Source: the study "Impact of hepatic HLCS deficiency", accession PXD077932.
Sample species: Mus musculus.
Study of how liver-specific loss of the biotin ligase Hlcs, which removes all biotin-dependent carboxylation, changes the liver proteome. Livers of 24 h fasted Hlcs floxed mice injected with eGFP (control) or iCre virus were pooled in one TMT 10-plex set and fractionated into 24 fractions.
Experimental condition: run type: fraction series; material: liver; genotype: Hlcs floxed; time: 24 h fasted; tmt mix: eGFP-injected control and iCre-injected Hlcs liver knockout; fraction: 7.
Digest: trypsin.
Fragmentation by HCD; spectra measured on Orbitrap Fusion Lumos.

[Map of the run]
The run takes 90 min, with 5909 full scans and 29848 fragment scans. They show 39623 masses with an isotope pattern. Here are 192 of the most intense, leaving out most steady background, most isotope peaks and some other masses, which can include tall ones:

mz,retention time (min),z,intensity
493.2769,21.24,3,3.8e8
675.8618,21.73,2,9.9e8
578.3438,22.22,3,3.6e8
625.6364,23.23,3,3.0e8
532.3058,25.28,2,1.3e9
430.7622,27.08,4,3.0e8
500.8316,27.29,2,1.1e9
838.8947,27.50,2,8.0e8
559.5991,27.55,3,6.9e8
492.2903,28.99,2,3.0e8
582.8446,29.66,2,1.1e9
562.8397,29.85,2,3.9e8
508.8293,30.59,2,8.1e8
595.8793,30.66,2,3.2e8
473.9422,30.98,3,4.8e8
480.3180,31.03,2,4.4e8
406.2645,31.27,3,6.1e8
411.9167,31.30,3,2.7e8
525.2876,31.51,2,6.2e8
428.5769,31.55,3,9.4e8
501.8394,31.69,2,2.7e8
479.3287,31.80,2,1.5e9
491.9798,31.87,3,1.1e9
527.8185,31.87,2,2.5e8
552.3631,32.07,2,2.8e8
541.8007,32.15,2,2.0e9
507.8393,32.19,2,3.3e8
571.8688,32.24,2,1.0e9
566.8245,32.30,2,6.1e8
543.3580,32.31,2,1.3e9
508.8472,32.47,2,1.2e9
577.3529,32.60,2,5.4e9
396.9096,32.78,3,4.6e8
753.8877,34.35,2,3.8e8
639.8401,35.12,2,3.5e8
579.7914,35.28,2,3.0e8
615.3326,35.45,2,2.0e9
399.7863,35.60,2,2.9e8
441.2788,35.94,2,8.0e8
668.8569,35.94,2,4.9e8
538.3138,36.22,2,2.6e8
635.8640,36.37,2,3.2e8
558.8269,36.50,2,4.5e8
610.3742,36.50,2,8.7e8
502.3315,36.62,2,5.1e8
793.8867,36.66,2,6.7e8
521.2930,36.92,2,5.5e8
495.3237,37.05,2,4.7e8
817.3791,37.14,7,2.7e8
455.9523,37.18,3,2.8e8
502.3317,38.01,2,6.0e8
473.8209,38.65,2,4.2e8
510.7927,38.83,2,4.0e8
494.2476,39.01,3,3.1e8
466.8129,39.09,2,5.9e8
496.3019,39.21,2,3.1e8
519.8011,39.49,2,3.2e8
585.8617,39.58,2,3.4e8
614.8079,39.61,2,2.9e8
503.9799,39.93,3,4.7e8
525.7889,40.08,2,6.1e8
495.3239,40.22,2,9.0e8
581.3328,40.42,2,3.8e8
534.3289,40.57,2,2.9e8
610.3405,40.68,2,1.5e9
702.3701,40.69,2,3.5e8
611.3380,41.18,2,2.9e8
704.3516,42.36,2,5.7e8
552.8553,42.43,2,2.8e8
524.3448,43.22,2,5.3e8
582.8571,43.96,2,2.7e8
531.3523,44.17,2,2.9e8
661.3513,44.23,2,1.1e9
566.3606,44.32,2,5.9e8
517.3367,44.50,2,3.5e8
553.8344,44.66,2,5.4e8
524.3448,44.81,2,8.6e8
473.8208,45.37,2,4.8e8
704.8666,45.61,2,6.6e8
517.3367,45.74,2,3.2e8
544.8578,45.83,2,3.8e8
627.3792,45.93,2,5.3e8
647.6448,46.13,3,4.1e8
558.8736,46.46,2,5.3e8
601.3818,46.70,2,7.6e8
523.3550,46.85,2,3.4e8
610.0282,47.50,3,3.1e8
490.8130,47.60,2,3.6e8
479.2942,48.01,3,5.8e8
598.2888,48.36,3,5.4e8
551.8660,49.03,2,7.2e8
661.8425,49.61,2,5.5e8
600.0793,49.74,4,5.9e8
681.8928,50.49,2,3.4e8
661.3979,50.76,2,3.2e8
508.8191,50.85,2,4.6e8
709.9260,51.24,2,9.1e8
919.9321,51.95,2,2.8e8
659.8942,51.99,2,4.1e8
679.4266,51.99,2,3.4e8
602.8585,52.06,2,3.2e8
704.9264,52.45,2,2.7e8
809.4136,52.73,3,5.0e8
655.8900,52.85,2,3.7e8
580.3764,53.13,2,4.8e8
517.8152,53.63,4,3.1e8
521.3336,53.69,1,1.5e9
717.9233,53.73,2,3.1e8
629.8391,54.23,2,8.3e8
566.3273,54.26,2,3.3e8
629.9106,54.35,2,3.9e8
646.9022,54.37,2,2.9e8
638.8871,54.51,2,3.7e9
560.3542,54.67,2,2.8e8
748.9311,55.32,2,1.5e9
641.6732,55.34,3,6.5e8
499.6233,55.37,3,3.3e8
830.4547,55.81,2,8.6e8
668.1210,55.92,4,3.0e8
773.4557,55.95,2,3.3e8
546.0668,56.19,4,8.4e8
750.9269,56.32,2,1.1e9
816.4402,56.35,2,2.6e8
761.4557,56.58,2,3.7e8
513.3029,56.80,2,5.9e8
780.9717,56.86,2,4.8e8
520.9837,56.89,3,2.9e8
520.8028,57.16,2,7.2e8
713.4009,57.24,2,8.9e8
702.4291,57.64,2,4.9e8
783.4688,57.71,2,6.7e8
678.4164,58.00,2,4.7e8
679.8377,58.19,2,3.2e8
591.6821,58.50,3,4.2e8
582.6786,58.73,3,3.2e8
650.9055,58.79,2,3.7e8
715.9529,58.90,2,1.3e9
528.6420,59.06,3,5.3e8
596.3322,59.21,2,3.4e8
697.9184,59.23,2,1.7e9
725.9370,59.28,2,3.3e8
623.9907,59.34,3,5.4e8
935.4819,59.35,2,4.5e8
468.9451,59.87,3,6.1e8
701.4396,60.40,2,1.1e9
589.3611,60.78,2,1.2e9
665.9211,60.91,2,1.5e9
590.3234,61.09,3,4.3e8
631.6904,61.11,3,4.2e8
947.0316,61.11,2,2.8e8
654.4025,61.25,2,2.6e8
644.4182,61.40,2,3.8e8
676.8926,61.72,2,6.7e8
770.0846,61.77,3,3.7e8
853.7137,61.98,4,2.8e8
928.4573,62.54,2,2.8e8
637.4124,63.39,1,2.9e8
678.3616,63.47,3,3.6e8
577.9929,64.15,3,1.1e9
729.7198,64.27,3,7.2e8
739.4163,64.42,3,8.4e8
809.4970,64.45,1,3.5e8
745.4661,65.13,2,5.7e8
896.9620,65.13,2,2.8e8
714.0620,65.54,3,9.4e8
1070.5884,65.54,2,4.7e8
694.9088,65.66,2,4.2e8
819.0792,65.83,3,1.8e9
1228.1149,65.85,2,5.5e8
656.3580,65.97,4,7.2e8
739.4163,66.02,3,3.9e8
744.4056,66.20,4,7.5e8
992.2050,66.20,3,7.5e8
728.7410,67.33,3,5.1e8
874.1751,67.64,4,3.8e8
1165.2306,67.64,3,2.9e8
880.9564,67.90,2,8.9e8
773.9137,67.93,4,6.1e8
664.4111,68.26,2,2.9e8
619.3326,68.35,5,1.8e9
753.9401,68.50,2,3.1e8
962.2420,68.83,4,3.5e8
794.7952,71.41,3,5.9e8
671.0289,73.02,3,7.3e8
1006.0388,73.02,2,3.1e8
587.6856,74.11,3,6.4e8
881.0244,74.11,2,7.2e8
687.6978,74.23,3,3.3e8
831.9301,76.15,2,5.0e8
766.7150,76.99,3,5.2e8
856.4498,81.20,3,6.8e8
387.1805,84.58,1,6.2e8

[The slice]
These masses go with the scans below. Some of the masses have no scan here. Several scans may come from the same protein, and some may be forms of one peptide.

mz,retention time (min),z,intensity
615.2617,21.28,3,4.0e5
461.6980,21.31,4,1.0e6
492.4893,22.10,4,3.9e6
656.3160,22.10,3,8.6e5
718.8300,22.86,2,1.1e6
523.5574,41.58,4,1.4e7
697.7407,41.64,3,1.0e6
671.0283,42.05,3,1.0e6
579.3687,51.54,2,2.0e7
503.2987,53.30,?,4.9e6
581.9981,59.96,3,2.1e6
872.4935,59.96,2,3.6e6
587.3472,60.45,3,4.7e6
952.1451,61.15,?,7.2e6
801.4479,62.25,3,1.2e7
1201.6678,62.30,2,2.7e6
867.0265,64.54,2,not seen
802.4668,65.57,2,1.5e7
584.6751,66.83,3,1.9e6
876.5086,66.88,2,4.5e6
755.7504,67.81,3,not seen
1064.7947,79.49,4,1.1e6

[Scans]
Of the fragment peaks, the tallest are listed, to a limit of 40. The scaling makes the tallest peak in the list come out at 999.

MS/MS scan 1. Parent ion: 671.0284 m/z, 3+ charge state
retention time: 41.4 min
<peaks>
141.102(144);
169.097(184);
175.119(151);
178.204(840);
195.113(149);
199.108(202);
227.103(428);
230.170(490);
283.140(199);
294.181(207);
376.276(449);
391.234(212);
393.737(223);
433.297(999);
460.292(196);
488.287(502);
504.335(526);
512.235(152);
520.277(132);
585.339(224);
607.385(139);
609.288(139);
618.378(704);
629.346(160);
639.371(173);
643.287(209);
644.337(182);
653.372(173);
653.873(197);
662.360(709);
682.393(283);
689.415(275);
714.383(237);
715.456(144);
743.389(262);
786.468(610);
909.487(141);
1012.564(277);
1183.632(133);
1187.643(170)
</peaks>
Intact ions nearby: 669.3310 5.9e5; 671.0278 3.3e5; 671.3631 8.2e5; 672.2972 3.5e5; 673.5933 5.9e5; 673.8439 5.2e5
Proposed sequence: STEPPPPPPVPEPANAGK(+229.16) - 0.99
Source protein: General transcription factor II-I (Gtf2i, Q9ESZ8)
Assigned peaks: 433.297: y2, 618.378: y4, 786.468: y6, 504.335: y3, 488.287: internal PPPPV, 230.170: intact tag, 376.276: y1, 1012.564: y8, 689.415: y5, 585.339: internal PPPPPV, 393.737: y6(2+), 391.234: internal PPPV, 294.181: internal PPV, 283.140: internal PAN, 653.873: y11(2+) iso1, 653.372: y11(2+), 512.235: b5, 609.288: b6, 520.277: internal PPVPE

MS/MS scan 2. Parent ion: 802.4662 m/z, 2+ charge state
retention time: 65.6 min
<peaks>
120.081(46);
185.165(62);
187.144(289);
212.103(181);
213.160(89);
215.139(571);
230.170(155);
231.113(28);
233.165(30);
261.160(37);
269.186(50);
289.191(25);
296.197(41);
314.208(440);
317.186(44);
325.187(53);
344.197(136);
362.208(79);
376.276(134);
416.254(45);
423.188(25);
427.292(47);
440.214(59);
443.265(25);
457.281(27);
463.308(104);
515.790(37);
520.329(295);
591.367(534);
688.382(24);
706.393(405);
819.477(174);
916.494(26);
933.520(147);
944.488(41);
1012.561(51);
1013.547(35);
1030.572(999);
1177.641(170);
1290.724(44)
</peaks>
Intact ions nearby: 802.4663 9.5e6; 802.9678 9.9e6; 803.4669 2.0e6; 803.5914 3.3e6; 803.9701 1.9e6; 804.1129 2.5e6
Proposed sequence: TLVLFPNIDAGSK(+229.16) - 0.99
Source protein: Bifunctional UDP-N-acetylglucosamine 2-epimerase/N-acetylmannosamine kinase (Gne, Q91WG8)
Assigned peaks: 1030.572: y8, 215.139: b2, 591.367: y4, 314.208: b3, 706.393: y5, 520.329: y3, 187.144: a2, 212.103: internal PN, 819.477: y6, 1177.641: y9, 230.170: intact tag, 933.520: y7, 376.276: y1, 463.308: y2, 213.160: internal LV, 185.165: internal LV-CO, 440.214: internal PNID, 325.187: internal PNI, 1012.561: y8-H2O, 427.292: b4, 120.081: imm(F), 1290.724: y10, 296.197: b3-H2O, 261.160: internal LF, 515.790: y8(2+), 233.165: internal LF-CO, 457.281: internal VLFP, 916.494: y7-NH3, 688.382: y5-H2O

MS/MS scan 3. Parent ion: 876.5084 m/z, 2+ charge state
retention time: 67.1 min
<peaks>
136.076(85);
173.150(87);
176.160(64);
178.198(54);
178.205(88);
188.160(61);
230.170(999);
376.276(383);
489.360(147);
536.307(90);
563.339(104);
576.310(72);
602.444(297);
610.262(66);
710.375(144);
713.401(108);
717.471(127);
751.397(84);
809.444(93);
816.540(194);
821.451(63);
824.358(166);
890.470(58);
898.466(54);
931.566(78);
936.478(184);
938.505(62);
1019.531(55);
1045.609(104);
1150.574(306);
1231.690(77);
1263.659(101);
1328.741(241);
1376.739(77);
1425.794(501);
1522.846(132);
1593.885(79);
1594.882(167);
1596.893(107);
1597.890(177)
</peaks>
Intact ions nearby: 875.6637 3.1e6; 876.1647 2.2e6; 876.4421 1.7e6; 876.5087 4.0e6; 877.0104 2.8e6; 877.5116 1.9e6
Proposed sequence: (+229.16)-PPPWNDVDILK(+229.16) - 0.99
Source protein: NADH dehydrogenase [ubiquinone] iron-sulfur protein 2, mitochondrial (Ndufs2, Q91WD5)
Assigned peaks: 230.170: intact tag, 1425.794: y10, 376.276: y1, 1150.574: b8, 602.444: y3, 1328.741: y9, 816.540: y5, 936.478: b6, 489.360: y2, 717.471: y4, 713.401: y10(2+), 1045.609: y7, 1263.659: b9, 931.566: y6, 1376.739: b10, 1231.690: y8, 610.262: internal PPWND, 821.451: b5

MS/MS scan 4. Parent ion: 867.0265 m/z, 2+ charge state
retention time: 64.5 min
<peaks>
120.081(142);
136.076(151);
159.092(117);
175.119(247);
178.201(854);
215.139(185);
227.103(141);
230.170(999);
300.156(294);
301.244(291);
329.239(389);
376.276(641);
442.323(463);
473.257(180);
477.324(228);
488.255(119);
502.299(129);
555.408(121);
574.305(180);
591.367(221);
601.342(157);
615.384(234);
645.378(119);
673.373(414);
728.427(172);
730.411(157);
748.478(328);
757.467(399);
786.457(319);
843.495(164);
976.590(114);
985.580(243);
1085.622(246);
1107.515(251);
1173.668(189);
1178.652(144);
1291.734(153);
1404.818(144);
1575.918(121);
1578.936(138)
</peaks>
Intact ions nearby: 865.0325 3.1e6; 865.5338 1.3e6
Proposed sequence: (+229.16)-VIISDIDGTITK(+229.16) - 0.99
Source protein: Phosphatidate phosphatase LPIN2 (Lpin2, Q99PI5)
Assigned peaks: 230.170: intact tag, 376.276: y1, 442.323: b2, 757.467: b5, 329.239: b1, 748.478: y5, 301.244: a1, 985.580: b7, 477.324: y2, 1291.734: y10, 1178.652: y9, 1404.818: y11, 555.408: b3, 976.590: y7

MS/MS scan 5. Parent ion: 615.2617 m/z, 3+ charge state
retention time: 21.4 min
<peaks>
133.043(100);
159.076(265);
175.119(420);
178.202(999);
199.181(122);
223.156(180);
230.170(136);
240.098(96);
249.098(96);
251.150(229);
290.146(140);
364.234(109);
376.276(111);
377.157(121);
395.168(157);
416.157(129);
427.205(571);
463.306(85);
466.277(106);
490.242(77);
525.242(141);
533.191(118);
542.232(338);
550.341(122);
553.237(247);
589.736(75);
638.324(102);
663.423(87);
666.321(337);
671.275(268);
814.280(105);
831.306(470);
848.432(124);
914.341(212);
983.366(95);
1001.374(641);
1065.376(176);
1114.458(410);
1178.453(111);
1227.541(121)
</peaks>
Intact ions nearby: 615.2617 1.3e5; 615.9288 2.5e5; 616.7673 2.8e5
Proposed sequence: SAEQHLISM(+15.99)C(+57.02)EDHDR - 0.99
Source protein: Bifunctional UDP-N-acetylglucosamine 2-epimerase/N-acetylmannosamine kinase (Gne, Q91WG8)
Assigned peaks: 1001.374: y8-CH4SO, 427.205: y3, 831.306: y6, 175.119: y1, 1114.458: y9-CH4SO, 542.232: y4, 666.321: b6, 671.275: y5, 159.076: b2, 553.237: b5, 251.150: internal HL, 914.341: y7-CH4SO, 223.156: internal HL-CO, 1065.376: y8, 395.168: internal EQH, 525.242: a5, 290.146: y2, 416.157: y6(2+), 848.432: b8-H2O, 377.157: internal EQH-H2O, 1227.541: y10-CH4SO, 533.191: y8(2+), 1178.453: y9, 364.234: internal HLI, 814.280: y6-NH3, 638.324: a6, 133.043: imm(C(cam)), 589.736: y9(2+)

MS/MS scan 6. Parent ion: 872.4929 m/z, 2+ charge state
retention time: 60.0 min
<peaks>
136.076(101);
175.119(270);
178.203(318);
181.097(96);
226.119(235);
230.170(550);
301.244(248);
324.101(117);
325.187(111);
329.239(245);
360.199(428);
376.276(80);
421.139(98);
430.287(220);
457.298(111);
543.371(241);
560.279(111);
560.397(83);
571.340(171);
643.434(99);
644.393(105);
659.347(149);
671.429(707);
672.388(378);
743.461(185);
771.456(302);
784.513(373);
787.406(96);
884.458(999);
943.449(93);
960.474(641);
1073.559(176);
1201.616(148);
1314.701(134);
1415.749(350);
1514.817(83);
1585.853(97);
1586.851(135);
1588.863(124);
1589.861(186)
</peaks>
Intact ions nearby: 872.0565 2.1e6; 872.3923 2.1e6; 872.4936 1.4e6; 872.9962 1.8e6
Proposed sequence: (+229.16)-VTLQIPTSSLDANR - 0.99
Source protein: Kinesin family member 13B (Kif13b, A0A286YCV9)
Assigned peaks: 671.429: b4, 960.474: y9, 230.170: intact tag, 360.199: y3, 784.513: b5, 1415.749: y13, 175.119: y1, 301.244: a1, 329.239: b1, 543.371: b3, 430.287: b2, 1073.559: y10, 1201.616: y11, 1314.701: y12, 643.434: a4, 943.449: y9-NH3

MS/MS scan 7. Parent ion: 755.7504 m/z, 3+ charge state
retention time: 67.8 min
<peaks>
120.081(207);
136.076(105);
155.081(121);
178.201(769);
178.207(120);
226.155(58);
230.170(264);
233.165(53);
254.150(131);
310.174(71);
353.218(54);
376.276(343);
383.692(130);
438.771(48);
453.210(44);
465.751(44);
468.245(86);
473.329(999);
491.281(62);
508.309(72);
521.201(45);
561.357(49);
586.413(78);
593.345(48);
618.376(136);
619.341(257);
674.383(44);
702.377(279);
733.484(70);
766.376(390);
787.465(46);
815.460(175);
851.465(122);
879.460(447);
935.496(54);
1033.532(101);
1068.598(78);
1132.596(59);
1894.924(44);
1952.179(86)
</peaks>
Proposed sequence: (+229.16)-NFQM(+15.99)IPGVVDGEFLPK(+229.16) - 0.99
Source protein: a variant or close relative of Acylcarnitine hydrolase (Ces2c, Q91WG0)
Assigned peaks: 473.329: y2, 879.460: b5, 766.376: b4, 376.276: y1, 702.377: b4-CH4SO, 230.170: intact tag, 619.341: b3, 120.081: imm(F), 815.460: b5-CH4SO, 254.150: internal PGV, 851.465: a5, 155.081: internal PG, 1033.532: b7, 468.245: internal PGVVD, 586.413: y3, 1068.598: b8-CH4SO, 733.484: y4, 491.281: b2, 1132.596: b8, 353.218: internal PGVV

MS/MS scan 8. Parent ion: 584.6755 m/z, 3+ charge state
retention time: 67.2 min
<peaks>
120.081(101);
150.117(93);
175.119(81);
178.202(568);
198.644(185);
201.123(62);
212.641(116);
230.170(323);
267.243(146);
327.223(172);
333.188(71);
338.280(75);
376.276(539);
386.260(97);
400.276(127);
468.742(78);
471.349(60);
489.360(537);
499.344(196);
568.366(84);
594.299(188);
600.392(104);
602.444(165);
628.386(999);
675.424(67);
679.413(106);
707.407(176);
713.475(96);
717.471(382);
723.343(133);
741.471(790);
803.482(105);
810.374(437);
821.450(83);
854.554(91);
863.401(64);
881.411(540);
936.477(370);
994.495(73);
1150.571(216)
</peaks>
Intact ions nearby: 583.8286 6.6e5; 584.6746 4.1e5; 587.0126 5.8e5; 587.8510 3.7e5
The same neutral mass as scan 3, at another charge and at about the same time. Recurring here: scan 3's b5, b6, b8, y1, y2, y3 and y4.
Proposed sequence: (+229.16)-PPPWNDVDILK(+229.16) - 0.99
Source protein: NADH dehydrogenase [ubiquinone] iron-sulfur protein 2, mitochondrial (Ndufs2, Q91WD5)
Assigned peaks: 376.276: y1, 489.360: y2, 717.471: y4, 936.477: b6, 230.170: intact tag, 1150.571: b8, 707.407: b4, 327.223: b1, 602.444: y3, 679.413: a4, 821.450: b5, 471.349: y2-H2O

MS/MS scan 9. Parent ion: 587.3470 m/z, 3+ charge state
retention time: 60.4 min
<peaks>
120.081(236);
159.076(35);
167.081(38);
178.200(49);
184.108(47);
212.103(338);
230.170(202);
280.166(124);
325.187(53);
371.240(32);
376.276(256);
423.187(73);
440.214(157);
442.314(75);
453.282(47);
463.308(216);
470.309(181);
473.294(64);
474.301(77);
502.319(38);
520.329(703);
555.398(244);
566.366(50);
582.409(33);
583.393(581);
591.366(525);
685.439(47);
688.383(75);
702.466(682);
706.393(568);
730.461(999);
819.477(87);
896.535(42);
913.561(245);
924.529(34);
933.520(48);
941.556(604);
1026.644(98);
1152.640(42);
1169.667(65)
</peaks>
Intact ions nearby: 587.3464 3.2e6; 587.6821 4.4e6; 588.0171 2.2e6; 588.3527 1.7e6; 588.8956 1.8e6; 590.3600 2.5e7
Relative to scan 2, this peptide measures about 156.10 Da heavier. Recurring here: scan 2's y1, y2, y3, y4, y5, y6 and y7. Moved by the same mass: scan 2's b2 to 371.240 (b3 here), b3 to 470.309 (b4 here), b4 to 583.393 (b5 here).
Proposed sequence: RTLVLFPNIDAGSK(+229.16) - 0.99
Source protein: Bifunctional UDP-N-acetylglucosamine 2-epimerase/N-acetylmannosamine kinase (Gne, Q91WG8)
Assigned peaks: 730.461: b6, 520.329: y3, 702.466: a6, 941.556: b8, 583.393: b5, 706.393: y5, 591.366: y4, 212.103: internal PN, 376.276: y1, 913.561: a8, 555.398: a5, 120.081: imm(F), 463.308: y2, 230.170: intact tag, 470.309: b4, 440.214: internal PNID, 819.477: y6, 688.383: y5-H2O, 442.314: a4, 1169.667: b10, 325.187: internal PNI, 566.366: b5-NH3, 933.520: y7, 184.108: internal PN-CO, 453.282: b4-NH3, 1152.640: b10-NH3, 502.319: y3-H2O, 924.529: b8-NH3, 371.240: b3

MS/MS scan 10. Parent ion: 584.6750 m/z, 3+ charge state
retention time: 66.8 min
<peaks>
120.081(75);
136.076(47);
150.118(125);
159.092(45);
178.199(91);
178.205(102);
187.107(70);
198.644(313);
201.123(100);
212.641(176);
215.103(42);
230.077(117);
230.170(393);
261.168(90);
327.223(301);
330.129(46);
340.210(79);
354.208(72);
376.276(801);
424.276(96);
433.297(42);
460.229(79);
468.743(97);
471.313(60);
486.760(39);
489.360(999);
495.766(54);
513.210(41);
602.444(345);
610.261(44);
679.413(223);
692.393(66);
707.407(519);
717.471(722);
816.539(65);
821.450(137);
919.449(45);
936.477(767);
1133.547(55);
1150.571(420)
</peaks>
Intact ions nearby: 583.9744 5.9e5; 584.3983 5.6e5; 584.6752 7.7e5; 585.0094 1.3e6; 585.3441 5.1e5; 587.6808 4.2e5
The same neutral mass as scan 3, at another charge and at about the same time. Recurring here: that scan's b5, b6, b8, y1, y2, y3, y4 and y5.
Proposed sequence: (+229.16)-PPPWNDVDILK(+229.16) - 0.99
Source protein: NADH dehydrogenase [ubiquinone] iron-sulfur protein 2, mitochondrial (Ndufs2, Q91WD5)
Assigned peaks: 489.360: y2, 376.276: y1, 936.477: b6, 717.471: y4, 707.407: b4, 1150.571: b8, 230.170: intact tag, 602.444: y3, 327.223: b1, 679.413: a4, 821.450: b5, 230.077: internal ND, 424.276: b2, 187.107: internal DV-CO, 816.539: y5, 1133.547: b8-NH3, 330.129: internal DVD, 919.449: b6-NH3, 159.092: imm(W), 610.261: internal PPWND, 215.103: internal DV, 513.210: internal PWND

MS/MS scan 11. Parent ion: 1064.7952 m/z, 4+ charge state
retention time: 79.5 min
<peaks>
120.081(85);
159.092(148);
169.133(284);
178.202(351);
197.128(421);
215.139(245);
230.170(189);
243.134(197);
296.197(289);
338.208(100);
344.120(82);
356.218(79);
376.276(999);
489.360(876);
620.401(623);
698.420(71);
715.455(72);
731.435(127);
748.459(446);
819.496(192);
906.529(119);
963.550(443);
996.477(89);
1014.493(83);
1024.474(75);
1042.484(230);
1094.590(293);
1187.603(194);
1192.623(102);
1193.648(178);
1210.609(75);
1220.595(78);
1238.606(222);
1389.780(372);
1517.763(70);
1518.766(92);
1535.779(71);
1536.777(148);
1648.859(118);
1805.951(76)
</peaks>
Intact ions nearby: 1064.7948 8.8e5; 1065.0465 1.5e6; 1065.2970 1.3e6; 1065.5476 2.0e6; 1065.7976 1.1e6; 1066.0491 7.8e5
Proposed sequence: ELLASEDFHPVPSIIGVNNDEFGWSIPVVMGSAQMIK(+229.16) - 0.90
Source protein: Acylcarnitine hydrolase (Ces2c, Q91WG0)
Assigned peaks: 376.276: y1, 489.360: y2, 620.401: y3, 748.459: y4, 963.550: y7, 197.128: internal PV, 1389.780: y11, 1094.590: y8, 296.197: internal PVV, 169.133: internal PV-CO, 215.139: a2, 1042.484: b9, 1238.606: b11, 243.134: b2, 819.496: y5, 230.170: intact tag, 1193.648: y9, 159.092: imm(W), 731.435: y4-NH3, 906.529: y6, 1648.859: b15, 338.208: b3-H2O, 1518.766: b14-H2O iso1, 120.081: imm(F), 1014.493: a9, 344.120: internal NND, 356.218: b3, 1220.595: b11-H2O, 1024.474: b9-H2O, 1210.609: a11, 1535.779: b14, 1517.763: b14-H2O

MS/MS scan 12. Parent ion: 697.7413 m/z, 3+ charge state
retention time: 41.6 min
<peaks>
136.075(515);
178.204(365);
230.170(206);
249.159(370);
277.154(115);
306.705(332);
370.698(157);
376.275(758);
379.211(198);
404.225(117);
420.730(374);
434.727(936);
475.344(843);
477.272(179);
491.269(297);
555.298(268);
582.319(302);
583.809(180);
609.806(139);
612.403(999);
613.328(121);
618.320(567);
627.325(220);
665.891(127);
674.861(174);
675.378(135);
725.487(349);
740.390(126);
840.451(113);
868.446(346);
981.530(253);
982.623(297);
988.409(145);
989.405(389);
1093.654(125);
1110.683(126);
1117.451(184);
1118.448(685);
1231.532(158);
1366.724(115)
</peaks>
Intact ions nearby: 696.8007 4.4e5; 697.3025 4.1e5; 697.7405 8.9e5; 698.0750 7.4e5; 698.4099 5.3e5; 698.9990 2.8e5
Proposed sequence: (+229.16)-NTHTGQIQGSLIHVK(+229.16) - 0.99
Source protein: Acylcarnitine hydrolase (Ces2c, Q91WG0)
Assigned peaks: 612.403: y3, 434.727: b6(2+), 475.344: y2, 376.275: y1, 618.320: b10-H2O(2+), 725.487: y4, 868.446: b6, 306.705: y3(2+), 582.319: b3, 982.623: y7, 491.269: b7(2+), 555.298: b8(2+), 981.530: b7, 627.325: b10(2+), 230.170: intact tag, 583.809: b9(2+), 674.861: b11-H2O(2+), 370.698: b5(2+), 740.390: b5, 1110.683: y8, 1093.654: y8-NH3, 1366.724: b11, 840.451: a6

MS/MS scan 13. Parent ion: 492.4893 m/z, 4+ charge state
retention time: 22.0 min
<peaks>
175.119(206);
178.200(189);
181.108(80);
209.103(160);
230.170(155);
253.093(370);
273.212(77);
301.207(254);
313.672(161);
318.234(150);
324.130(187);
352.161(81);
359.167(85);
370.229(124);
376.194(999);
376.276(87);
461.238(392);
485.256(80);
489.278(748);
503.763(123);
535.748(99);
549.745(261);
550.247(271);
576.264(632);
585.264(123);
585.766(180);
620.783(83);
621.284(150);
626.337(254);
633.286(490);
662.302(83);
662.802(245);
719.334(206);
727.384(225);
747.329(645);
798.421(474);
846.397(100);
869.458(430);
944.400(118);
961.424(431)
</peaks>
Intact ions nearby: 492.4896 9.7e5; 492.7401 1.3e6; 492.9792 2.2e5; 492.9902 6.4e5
Proposed sequence: (+229.16)-AC(+57.02)DGNVDHAATHISNR - 0.99
Source protein: NEDD8 ultimate buster 1 (Nub1, P54729)
Assigned peaks: 376.194: y3, 489.278: y4, 747.329: b5, 576.264: b3, 633.286: b4, 798.421: y7, 961.424: b7, 869.458: y8, 461.238: b2, 253.093: internal DH, 550.247: b8(2+) iso1, 549.745: b8(2+), 301.207: b1, 626.337: y5, 727.384: y6, 175.119: y1, 719.334: a5, 324.130: internal DHA, 313.672: y5(2+), 209.103: internal HA, 230.170: intact tag, 503.763: y9(2+), 585.264: b9(2+), 944.400: b7-NH3, 846.397: b6, 359.167: y3-NH3, 662.302: b11-H2O(2+), 620.783: b10(2+), 352.161: internal VDH, 181.108: internal HA-CO, 273.212: a1

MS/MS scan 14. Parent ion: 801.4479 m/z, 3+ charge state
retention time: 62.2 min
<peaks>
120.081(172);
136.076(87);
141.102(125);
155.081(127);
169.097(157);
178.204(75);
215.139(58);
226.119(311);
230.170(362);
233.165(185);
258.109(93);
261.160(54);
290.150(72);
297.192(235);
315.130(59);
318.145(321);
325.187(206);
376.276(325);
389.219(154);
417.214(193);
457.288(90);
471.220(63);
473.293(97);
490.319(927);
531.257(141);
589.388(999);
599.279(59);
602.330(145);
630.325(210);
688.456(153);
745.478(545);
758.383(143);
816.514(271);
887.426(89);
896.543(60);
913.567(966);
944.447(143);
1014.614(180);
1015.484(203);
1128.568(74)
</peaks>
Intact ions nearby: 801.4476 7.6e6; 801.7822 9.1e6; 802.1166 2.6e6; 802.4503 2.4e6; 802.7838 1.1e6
Proposed sequence: FLPGYVGGVQEGAITPAGVVNK(+229.16) - 0.90
Source protein: 7-dehydrocholesterol reductase (Dhcr7, O88455)
Assigned peaks: 589.388: y3, 913.567: y7, 490.319: y2, 745.478: y5, 230.170: intact tag, 376.276: y1, 318.145: internal PGY, 226.119: internal PAG, 816.514: y6, 325.187: internal PAGV, 417.214: internal PGYV, 233.165: a2, 1014.614: y8, 120.081: imm(F), 169.097: internal PA, 688.456: y4, 531.257: internal PGYVGG, 155.081: internal PG, 141.102: internal PA-CO, 473.293: y2-NH3, 258.109: internal QE, 457.288: y7(2+), 136.076: imm(Y), 896.543: y7-NH3, 315.130: internal QEG, 215.139: internal IT, 261.160: b2

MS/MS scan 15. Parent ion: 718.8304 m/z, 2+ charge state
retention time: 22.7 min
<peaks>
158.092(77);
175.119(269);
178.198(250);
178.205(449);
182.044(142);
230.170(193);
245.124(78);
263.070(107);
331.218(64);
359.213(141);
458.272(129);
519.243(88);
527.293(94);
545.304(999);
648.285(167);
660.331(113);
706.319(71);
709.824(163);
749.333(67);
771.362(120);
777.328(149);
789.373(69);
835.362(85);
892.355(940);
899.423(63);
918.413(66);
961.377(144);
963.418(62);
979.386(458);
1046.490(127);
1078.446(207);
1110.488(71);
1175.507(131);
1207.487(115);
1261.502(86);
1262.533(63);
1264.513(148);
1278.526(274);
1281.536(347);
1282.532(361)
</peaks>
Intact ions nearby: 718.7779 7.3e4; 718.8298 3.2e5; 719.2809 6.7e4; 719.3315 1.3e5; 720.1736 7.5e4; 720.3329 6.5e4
Proposed sequence: (+229.16)-EC(+57.02)EEDSPVSR - 0.99
Source protein: Kinesin family member 13B (Kif13b, A0A286YCV9)
Assigned peaks: 545.304: y5, 892.355: b5, 979.386: b6, 175.119: y1, 1078.446: y9, 230.170: intact tag, 648.285: b3, 709.824: prec-H2O(2+), 777.328: b4, 961.377: b6-H2O, 359.213: b1, 1175.507: b8, 458.272: y4, 771.362: y7-H2O, 660.331: y6, 527.293: y5-H2O, 519.243: b2, 245.124: y2-NH3, 158.092: y1-NH3, 789.373: y7, 749.333: a4, 918.413: y8, 331.218: a1, 1262.533: b9

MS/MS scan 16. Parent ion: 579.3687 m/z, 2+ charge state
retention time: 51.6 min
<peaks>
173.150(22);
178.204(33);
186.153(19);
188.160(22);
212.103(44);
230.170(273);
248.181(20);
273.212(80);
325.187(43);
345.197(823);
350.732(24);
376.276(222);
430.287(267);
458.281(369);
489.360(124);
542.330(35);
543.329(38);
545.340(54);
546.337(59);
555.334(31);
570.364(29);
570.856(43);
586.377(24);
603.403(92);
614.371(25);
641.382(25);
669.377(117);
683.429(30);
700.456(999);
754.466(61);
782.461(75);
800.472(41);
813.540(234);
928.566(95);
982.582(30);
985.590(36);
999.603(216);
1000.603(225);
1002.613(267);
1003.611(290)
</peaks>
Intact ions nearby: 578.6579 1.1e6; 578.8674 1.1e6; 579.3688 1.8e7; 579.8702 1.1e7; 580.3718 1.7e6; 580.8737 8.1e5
Proposed sequence: (+229.16)-DIPAGVK(+229.16) - 0.45
Assigned peaks: 700.456: y5, 345.197: b1, 458.281: b2, 230.170: intact tag, 430.287: a2, 813.540: y6, 376.276: y1, 603.403: y4, 782.461: b6, 754.466: a6, 570.856: prec-NH3(2+), 325.187: internal PAGV, 555.334: b3, 683.429: y5-NH3, 570.364: prec-H2O(2+), 350.732: y5(2+), 586.377: y4-NH3

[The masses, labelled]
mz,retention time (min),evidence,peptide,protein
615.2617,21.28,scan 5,SAEQHLISM(+15.99)C(+57.02)EDHDR,Gne
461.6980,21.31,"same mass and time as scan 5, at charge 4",SAEQHLISM(+15.99)C(+57.02)EDHDR,Gne
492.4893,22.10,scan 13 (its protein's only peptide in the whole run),(+229.16)-AC(+57.02)DGNVDHAATHISNR,Nub1 (rests on one peptide)
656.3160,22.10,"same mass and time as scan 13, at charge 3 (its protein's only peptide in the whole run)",(+229.16)-AC(+57.02)DGNVDHAATHISNR,Nub1 (rests on one peptide)
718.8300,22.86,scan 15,(+229.16)-EC(+57.02)EEDSPVSR,Kif13b
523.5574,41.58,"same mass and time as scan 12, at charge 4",(+229.16)-NTHTGQIQGSLIHVK(+229.16),Ces2c
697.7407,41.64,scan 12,(+229.16)-NTHTGQIQGSLIHVK(+229.16),Ces2c
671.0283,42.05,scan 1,STEPPPPPPVPEPANAGK(+229.16),Gtf2i
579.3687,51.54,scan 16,(+229.16)-DIPAGVK(+229.16) (only a guess),-
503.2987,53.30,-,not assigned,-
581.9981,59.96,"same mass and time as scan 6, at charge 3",(+229.16)-VTLQIPTSSLDANR,Kif13b
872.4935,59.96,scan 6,(+229.16)-VTLQIPTSSLDANR,Kif13b
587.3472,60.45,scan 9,RTLVLFPNIDAGSK(+229.16),Gne
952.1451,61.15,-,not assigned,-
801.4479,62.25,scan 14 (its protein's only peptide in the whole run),FLPGYVGGVQEGAITPAGVVNK(+229.16),Dhcr7 (rests on one peptide)
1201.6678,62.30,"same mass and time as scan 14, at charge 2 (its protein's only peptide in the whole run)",FLPGYVGGVQEGAITPAGVVNK(+229.16),Dhcr7 (rests on one peptide)
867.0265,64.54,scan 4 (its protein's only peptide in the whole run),(+229.16)-VIISDIDGTITK(+229.16),Lpin2 (rests on one peptide)
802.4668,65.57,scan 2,TLVLFPNIDAGSK(+229.16),Gne
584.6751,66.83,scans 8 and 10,(+229.16)-PPPWNDVDILK(+229.16),Ndufs2
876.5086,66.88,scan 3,(+229.16)-PPPWNDVDILK(+229.16),Ndufs2
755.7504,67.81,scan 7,(+229.16)-NFQM(+15.99)IPGVVDGEFLPK(+229.16),a variant or close relative of Ces2c
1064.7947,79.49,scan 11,ELLASEDFHPVPSIIGVNNDEFGWSIPVVMGSAQMIK(+229.16),Ces2c

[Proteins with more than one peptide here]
- Scans 2, 5 and 9: 3 peptides of Bifunctional UDP-N-acetylglucosamine 2-epimerase/N-acetylmannosamine kinase (Gne, Q91WG8). These scans cover residues 163-177 and 246-259 of its 722 residues.
- Scans 6 and 15: 2 peptides of Kinesin family member 13B (Kif13b, A0A286YCV9). These scans cover residues 715-728 and 772-781 of its 1847 residues.
- Scans 7, 11 and 12: 3 peptides of Acylcarnitine hydrolase (Ces2c, Q91WG0) or of its close relatives.